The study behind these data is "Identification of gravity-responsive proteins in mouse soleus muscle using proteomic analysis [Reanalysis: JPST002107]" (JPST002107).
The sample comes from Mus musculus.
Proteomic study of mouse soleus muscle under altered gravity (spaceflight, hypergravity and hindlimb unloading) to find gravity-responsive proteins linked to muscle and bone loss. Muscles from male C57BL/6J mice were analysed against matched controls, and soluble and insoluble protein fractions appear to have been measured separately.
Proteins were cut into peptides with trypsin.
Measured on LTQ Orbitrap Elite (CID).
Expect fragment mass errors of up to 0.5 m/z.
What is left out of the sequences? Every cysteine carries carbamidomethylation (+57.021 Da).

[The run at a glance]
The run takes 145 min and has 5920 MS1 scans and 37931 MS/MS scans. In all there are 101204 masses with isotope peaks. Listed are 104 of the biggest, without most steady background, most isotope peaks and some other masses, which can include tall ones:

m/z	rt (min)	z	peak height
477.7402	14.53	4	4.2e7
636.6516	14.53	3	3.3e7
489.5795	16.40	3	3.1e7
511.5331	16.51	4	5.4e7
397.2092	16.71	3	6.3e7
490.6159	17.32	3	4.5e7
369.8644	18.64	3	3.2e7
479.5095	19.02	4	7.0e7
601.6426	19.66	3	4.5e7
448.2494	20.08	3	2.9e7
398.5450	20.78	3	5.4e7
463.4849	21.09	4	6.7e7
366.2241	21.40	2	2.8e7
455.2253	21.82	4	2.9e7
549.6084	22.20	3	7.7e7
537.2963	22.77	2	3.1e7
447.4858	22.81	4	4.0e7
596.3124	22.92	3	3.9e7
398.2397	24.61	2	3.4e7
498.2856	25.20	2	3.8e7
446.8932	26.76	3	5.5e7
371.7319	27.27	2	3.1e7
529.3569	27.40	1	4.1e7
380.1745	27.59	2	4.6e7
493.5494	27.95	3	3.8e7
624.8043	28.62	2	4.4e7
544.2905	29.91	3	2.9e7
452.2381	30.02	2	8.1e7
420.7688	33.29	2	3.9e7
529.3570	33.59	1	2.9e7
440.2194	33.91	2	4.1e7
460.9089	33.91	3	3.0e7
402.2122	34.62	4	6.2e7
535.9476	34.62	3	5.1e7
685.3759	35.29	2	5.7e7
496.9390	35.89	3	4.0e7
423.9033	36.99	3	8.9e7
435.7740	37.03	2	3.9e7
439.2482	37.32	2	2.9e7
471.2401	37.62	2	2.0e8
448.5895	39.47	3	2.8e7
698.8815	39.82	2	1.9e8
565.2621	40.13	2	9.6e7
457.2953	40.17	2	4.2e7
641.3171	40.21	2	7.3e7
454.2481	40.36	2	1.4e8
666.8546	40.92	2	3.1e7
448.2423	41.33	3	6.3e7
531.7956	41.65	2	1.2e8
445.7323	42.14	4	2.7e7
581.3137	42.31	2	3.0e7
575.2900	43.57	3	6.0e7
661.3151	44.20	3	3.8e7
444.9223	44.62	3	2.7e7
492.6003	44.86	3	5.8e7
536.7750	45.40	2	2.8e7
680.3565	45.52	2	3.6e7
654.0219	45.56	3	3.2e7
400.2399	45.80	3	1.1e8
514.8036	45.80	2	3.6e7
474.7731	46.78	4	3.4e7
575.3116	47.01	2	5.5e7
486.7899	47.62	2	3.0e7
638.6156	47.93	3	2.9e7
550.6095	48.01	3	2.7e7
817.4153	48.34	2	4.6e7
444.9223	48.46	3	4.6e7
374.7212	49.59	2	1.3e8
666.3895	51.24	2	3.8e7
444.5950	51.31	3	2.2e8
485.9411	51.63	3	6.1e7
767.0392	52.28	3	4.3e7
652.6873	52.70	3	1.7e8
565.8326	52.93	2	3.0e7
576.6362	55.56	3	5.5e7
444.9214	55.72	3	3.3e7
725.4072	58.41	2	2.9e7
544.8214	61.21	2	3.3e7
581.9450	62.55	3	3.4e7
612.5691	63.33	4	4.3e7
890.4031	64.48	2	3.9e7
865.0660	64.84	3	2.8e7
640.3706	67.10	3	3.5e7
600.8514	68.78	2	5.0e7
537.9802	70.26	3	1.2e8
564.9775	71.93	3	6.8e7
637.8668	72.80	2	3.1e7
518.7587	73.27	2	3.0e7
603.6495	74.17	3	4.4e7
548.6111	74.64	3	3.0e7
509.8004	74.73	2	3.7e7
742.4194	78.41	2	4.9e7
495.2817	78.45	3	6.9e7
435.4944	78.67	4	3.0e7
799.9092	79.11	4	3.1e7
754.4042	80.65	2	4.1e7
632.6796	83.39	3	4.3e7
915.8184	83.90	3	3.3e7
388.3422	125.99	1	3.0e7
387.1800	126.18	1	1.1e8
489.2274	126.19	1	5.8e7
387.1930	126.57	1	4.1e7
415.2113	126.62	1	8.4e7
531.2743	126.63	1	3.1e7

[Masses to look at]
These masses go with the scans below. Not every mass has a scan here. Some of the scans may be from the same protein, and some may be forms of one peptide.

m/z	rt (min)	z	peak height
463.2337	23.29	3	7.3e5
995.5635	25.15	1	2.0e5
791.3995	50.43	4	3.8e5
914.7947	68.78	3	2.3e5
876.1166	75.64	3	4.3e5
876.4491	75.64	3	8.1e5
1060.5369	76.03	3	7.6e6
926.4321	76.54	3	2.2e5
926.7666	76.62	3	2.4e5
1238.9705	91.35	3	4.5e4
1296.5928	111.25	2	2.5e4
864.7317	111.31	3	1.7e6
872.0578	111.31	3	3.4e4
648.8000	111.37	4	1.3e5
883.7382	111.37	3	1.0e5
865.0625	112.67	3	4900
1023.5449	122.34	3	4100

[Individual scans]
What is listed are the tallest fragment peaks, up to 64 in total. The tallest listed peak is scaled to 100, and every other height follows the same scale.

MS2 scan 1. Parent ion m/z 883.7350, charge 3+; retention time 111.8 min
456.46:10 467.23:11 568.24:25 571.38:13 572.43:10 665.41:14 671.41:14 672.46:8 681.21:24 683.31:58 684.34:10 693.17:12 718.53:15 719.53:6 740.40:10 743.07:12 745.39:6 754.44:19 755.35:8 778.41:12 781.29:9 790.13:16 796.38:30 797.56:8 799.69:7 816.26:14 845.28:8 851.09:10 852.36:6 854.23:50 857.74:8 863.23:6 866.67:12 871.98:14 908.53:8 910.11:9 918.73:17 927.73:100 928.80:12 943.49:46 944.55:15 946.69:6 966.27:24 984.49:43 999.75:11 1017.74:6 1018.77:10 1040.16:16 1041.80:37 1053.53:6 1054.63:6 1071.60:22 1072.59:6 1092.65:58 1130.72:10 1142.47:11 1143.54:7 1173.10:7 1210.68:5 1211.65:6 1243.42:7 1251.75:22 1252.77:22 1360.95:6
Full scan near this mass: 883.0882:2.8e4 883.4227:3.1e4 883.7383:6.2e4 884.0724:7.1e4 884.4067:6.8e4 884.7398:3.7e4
Marked peaks: nothing assigned
Leading candidate: no confident match

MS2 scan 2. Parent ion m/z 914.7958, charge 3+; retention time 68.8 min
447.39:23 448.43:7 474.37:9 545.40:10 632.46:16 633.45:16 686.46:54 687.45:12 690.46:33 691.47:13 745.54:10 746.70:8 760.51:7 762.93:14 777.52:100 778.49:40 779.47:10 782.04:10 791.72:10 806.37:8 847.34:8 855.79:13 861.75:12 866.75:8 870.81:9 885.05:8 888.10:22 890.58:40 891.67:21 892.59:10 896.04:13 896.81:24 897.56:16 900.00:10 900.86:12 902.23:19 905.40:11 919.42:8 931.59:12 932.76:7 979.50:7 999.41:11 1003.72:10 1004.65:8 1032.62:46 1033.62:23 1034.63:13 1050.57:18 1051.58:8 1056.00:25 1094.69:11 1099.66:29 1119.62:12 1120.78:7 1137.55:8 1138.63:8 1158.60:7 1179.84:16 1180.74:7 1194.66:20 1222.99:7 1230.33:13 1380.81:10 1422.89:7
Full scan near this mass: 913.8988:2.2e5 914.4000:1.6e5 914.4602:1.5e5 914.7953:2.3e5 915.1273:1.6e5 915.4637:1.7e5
Marked peaks: 545.40 y5-17, 690.46 y6, 691.47 y6 iso1, 760.51 y7-17, 777.52 y7, 778.49 y7 iso1, 870.81 b14^2, 890.58 y8, 891.67 y8 iso1, 999.41 y17^2, 1003.72 y9, 1099.66 y10-17, 1119.62 b19^2
Leading candidate: EIFIQNDCDTFENLLISKGTEKK 0.90

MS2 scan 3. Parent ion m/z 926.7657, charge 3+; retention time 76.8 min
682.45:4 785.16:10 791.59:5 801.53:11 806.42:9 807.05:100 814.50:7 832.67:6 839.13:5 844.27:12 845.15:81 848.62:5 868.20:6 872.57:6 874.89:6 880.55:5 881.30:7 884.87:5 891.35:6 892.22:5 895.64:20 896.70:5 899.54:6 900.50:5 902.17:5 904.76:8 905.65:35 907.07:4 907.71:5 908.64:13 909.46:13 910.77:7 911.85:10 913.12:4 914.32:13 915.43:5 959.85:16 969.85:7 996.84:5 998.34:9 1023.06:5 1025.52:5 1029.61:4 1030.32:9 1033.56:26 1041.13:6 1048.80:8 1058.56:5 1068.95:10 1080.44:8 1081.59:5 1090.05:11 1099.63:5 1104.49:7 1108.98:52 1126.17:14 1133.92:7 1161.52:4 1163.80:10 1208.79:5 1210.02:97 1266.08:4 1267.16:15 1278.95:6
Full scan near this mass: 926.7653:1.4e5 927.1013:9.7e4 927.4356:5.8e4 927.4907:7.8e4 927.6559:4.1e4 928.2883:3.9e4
Marked peaks: 807.05 y21^3, 844.27 y6, 845.15 y22^3, 959.85 y16^2, 1033.56 y17^2, 1068.95 y18^2, 1126.17 y19^2, 1161.52 y20^2, 1210.02 y21^2
Leading candidate: FVLPANAFASPLQNPDN[Deamidated]HCFCTEK 0.55
From: Platelet glycoprotein 4 (Cd36, Q08857), if the peptide is right

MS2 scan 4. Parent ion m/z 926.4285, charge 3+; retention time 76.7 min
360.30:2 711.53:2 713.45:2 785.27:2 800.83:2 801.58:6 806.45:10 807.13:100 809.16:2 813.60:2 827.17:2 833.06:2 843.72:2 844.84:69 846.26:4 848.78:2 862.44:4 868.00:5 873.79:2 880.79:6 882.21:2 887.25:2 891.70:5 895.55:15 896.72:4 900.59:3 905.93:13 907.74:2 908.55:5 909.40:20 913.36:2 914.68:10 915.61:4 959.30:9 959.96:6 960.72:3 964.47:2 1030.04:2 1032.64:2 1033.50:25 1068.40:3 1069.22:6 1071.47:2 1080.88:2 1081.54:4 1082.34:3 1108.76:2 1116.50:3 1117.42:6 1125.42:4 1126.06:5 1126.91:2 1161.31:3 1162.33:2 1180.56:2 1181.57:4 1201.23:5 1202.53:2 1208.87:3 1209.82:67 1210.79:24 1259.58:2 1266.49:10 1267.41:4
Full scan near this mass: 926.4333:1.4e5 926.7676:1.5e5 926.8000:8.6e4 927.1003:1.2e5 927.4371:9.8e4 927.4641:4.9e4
Marked peaks: 713.45 b7, 807.13 y21^3, 844.84 y22^3, 959.30 y16^2 or b18-17^2, 1068.40 y18^2, 1125.42 y19^2, 1209.82 y21^2, 1266.49 y22^2
Leading candidate: FVLPANAFASPLQNPDNHCFCTEK 0.90
From: Platelet glycoprotein 4 (Cd36, Q08857)

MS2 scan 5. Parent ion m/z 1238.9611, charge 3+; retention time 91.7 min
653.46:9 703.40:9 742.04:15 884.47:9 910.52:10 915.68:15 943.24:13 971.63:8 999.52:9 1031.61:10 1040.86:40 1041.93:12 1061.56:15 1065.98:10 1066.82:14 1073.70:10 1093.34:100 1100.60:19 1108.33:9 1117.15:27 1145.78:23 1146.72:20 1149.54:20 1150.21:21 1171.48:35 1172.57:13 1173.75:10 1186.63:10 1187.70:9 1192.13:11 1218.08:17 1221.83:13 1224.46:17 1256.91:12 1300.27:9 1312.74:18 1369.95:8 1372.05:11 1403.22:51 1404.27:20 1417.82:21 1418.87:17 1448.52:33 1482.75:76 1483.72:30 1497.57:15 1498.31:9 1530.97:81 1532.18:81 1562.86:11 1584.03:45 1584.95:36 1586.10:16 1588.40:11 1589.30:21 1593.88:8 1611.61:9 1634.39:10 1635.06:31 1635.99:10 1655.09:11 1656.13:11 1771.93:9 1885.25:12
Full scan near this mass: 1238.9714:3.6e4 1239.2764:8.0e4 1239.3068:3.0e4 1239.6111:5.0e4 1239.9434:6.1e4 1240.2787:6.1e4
Marked peaks: 653.46 b6, 910.52 b8, 1031.61 y9, 1040.86 y20^2, 1145.78 y11, 1146.72 y11 iso1, 1372.05 y13, 1403.22 y26^2, 1482.75 y27^2, 1584.03 y15, 1584.95 y15 iso1, 1588.40 y29^2, 1635.06 b14, 1635.99 b14 iso1, 1655.09 y16, 1656.13 y16 iso1
Leading candidate: VPITQNPCPPLKECPPCAAPDLLGGPSVFIFPPK at M+1 0.45; else VPITQ[Deamidated]NPCPPLKECPPCAAPDLLGGPSVFIFPPK 0.10; else VPITQN[Deamidated]PCPPLKECPPCAAPDLLGGPSVFIFPPK 0.05
From: Ig-like domain-containing protein (Q9D8L4), if the peptide is right

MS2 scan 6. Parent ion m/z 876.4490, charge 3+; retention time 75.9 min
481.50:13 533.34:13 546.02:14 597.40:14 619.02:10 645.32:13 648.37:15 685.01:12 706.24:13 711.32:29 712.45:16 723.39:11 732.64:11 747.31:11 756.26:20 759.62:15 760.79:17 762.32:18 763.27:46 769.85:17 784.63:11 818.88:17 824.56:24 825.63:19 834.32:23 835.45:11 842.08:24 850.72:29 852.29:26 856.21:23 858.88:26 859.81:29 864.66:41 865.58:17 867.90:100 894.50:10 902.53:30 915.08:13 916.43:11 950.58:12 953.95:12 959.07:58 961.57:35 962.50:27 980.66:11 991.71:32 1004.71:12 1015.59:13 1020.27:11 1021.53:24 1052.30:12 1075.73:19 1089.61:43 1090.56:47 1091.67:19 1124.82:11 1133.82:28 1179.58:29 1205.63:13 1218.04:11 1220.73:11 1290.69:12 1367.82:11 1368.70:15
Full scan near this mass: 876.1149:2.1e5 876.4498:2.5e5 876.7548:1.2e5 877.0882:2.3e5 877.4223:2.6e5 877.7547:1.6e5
Marked peaks: 481.50 y8^2, 597.40 y5, 645.32 y12^2, 711.32 y6, 712.45 y6 iso1, 723.39 b7, 759.62 y14^2, 769.85 b14^2, 961.57 y8, 962.50 y8 iso1, 980.66 b9, 1015.59 b19^2 or y9-17, 1089.61 y10
Leading candidate: NRPGNALEKEVESIGAHLNAYSTR at M+1 0.40
From: Cytochrome b-c1 complex subunit 1, mitochondrial (Uqcrc1, Q9CZ13), if the peptide is right

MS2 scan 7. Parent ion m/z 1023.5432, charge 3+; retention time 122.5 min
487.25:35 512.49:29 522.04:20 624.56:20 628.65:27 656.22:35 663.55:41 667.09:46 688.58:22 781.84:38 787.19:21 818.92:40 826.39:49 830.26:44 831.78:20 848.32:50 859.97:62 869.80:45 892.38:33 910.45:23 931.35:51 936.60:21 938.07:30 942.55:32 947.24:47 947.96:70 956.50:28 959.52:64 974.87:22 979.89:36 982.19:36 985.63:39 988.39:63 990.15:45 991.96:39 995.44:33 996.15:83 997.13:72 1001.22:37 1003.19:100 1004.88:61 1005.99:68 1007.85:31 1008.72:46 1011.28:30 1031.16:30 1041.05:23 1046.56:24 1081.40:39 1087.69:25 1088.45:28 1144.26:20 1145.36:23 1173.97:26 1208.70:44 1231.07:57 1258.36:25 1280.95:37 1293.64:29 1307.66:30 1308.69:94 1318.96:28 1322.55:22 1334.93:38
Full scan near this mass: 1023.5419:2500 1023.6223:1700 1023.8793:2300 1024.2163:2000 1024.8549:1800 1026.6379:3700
Marked peaks: 512.49 y13^3, 831.78 y14^2, 938.07 y16^2, 995.44 y17^2, 1031.16 y18^2, 1087.69 y19^2, 1144.26 y20^2, 1208.70 y21^2, 1258.36 y22^2, 1307.66 y23^2, 1318.96 b24^2
Leading candidate: DLPKVVELLADIVQNSSLEDSQIEKER at M+1 0.90
From: Cytochrome b-c1 complex subunit 1, mitochondrial (Uqcrc1, Q9CZ13)

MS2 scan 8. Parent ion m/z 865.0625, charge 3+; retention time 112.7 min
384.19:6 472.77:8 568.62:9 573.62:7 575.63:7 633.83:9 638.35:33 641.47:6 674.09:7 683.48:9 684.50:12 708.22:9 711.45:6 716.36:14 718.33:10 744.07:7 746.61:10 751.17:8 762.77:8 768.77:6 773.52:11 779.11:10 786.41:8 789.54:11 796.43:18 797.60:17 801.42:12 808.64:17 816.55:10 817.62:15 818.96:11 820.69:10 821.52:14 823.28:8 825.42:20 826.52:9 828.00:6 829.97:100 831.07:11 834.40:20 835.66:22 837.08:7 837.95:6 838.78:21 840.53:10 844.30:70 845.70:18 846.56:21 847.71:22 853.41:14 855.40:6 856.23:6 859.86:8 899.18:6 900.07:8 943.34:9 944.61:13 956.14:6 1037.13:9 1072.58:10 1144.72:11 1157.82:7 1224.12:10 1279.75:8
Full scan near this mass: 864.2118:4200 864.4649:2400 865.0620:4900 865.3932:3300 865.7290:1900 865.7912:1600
Marked peaks: nothing assigned
Leading candidate: unassigned

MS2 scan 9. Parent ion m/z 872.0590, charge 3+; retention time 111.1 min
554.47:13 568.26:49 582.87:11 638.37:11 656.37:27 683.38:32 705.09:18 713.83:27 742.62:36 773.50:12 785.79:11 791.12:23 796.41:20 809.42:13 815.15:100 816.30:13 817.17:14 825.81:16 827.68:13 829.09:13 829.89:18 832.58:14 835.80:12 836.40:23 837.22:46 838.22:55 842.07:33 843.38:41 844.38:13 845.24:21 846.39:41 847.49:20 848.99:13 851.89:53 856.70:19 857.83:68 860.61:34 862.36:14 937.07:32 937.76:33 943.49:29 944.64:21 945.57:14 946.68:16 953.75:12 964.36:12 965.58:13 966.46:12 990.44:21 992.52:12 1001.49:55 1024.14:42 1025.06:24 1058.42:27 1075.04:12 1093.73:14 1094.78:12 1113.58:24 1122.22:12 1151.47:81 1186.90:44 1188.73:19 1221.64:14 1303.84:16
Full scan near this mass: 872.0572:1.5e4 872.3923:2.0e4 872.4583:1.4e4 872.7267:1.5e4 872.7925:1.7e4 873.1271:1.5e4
Marked peaks: nothing assigned
Leading candidate: no reliable match

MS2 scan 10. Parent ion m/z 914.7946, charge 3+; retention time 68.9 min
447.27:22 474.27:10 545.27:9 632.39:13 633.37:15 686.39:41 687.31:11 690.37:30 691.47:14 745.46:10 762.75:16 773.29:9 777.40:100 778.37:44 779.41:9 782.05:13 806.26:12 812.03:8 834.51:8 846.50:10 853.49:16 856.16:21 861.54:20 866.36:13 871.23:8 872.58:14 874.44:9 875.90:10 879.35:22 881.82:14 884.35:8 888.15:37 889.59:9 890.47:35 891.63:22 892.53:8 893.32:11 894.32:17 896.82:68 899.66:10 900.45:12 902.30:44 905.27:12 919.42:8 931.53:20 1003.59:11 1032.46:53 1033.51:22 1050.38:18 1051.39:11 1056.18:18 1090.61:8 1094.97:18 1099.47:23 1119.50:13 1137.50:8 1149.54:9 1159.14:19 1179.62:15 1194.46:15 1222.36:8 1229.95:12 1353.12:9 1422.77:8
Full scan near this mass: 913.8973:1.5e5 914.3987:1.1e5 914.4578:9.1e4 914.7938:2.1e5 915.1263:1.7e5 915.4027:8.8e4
Same precursor as scan 2 and at about the same time. Shared peaks include that scan's b19^2, y6, y7, y8 and y9.
Marked peaks: 545.27 y5-17, 690.37 y6, 691.47 y6 iso1, 777.40 y7, 778.37 y7 iso1, 834.51 y21^3, 872.58 y8-18, 890.47 y8, 891.63 y8 iso1, 1003.59 y9, 1119.50 b19^2
Leading candidate: EIFIQNDCDTFENLLISKGTEKK 0.90

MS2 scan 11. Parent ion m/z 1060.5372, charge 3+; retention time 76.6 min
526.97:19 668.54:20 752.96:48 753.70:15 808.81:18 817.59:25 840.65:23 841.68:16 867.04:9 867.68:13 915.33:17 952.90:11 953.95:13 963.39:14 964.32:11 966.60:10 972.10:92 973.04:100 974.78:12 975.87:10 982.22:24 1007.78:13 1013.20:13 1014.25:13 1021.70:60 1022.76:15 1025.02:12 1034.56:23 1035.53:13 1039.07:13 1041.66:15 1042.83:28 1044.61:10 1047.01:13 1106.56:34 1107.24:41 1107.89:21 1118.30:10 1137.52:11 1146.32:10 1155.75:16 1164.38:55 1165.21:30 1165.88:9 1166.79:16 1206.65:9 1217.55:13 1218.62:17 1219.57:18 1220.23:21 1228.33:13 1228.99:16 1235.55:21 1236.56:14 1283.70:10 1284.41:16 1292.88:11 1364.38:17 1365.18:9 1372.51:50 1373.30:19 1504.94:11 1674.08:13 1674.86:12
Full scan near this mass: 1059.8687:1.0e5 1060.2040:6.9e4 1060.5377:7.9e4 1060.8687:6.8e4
Marked peaks: 752.96 b14^2 or y14^2, 915.33 b9-17, 1164.38 y10, 1165.21 y10 iso1, 1165.88 b23^2, 1504.94 y14
Leading candidate: VGEKSACSLESNLEGLAGVLEADLPNYKSK at M+1 0.60
From: Nuclear cap-binding protein subunit 1 (Ncbp1, Q3UYV9), if the peptide is right

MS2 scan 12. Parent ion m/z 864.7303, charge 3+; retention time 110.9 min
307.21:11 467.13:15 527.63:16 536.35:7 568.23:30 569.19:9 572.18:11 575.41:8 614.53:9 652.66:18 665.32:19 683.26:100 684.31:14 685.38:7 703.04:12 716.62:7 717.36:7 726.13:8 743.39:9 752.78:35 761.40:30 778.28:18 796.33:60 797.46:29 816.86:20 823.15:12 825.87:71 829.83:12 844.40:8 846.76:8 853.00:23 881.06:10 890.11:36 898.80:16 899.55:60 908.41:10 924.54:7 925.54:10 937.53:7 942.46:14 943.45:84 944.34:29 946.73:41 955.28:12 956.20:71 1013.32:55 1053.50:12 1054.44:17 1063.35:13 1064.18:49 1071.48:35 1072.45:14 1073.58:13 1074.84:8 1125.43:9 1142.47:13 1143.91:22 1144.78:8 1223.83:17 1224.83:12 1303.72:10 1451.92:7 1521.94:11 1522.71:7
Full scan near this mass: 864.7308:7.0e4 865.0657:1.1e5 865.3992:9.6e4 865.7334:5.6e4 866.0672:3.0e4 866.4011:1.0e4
Marked peaks: 307.21 y2, 467.13 y3, 536.35 y8^2, 568.23 y4, 569.19 y4 iso1, 652.66 b12^2, 665.32 y5-18, 683.26 y5, 684.31 y5 iso1, 703.04 y11^2, 726.13 b13^2, 761.40 b14^2, 796.33 y6, 797.46 y6 iso1, 825.87 y13^2 or b15^2, 890.11 b16-18^2, 898.80 b16^2, 924.54 b9-18, 925.54 b9-17, 942.46 b9, 943.45 y7, 944.34 y7 iso1, 946.73 b17-18^2, 1013.32 b18^2, 1053.50 y8-18, 1054.44 y8-17 or b19-18^2, 1063.35 b19^2, 1071.48 y8, 1072.45 y8 iso1, 1125.43 y9-17, 1142.47 y9, 1143.91 b20^2, 1223.83 b21^2, 1303.72 b12
Leading candidate: ATAEQLKTVMDDFAQFLDTCCK 0.99
From: Albumin (Alb, P07724)

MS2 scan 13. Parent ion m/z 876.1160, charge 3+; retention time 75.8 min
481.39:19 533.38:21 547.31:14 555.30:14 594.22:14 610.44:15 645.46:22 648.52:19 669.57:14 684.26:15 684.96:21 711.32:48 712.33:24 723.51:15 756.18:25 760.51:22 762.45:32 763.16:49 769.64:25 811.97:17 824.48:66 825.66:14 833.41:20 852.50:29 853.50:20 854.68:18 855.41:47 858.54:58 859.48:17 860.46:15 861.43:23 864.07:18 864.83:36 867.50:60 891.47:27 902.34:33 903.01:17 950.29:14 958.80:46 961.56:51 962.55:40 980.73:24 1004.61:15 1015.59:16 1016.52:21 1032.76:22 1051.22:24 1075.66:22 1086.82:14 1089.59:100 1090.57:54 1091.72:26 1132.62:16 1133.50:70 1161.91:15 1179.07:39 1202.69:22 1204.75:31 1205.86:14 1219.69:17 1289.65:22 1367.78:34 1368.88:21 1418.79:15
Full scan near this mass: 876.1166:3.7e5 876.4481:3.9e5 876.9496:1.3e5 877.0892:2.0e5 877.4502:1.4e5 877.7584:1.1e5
Marked peaks: 481.39 y8^2, 555.30 b10^2, 610.44 b6, 645.46 y12^2, 669.57 b12^2, 711.32 y6, 712.33 y6 iso1, 723.51 b7, 760.51 b14-18^2, 769.64 b14^2, 824.48 y7, 825.66 y7 iso1, 833.41 b16^2, 852.50 b8, 853.50 b8 iso1, 902.34 b17^2, 958.80 b18^2, 961.56 y8, 962.55 y8 iso1, 1015.59 b19^2 or y9-17, 1051.22 b20^2, 1089.59 y10, 1090.57 y10 iso1, 1132.62 b21^2, 1179.07 y22^2, 1202.69 y11, 1289.65 y12, 1418.79 y13
Leading candidate: NRPGNALEKEVESIGAHLNAYSTR 0.99
From: Cytochrome b-c1 complex subunit 1, mitochondrial (Uqcrc1, Q9CZ13)

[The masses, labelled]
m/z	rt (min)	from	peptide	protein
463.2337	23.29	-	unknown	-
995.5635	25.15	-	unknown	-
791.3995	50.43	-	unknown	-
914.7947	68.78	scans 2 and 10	EIFIQNDCDTFENLLISKGTEKK	-
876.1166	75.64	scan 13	NRPGNALEKEVESIGAHLNAYSTR	Uqcrc1
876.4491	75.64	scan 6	NRPGNALEKEVESIGAHLNAYSTR at M+1 (only a guess)	Uqcrc1, if the peptide is right
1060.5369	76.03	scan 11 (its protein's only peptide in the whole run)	VGEKSACSLESNLEGLAGVLEADLPNYKSK at M+1 (uncertain)	Ncbp1, if the peptide is right (rests on one peptide)
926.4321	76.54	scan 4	FVLPANAFASPLQNPDNHCFCTEK	Cd36
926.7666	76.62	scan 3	FVLPANAFASPLQNPDN[Deamidated]HCFCTEK (uncertain)	Cd36, if the peptide is right
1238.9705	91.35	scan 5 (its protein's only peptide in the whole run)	VPITQNPCPPLKECPPCAAPDLLGGPSVFIFPPK at M+1 (only a guess)	Ig-like domain-containing protein (Q9D8L4), if the peptide is right (rests on one peptide)
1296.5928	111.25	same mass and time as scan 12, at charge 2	ATAEQLKTVMDDFAQFLDTCCK	Alb
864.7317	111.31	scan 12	ATAEQLKTVMDDFAQFLDTCCK	Alb
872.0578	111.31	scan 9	unknown	-
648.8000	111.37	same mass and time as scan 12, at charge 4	ATAEQLKTVMDDFAQFLDTCCK	Alb
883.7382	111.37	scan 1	unknown	-
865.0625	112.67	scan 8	unknown	-
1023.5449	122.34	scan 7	DLPKVVELLADIVQNSSLEDSQIEKER at M+1	Uqcrc1

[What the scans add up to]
- Scans 7 and 13: 2 peptides of Cytochrome b-c1 complex subunit 1, mitochondrial (Uqcrc1, Q9CZ13). These scans cover residues 103-126 and 139-165 of its 480 residues. Scan 6 may belong here too.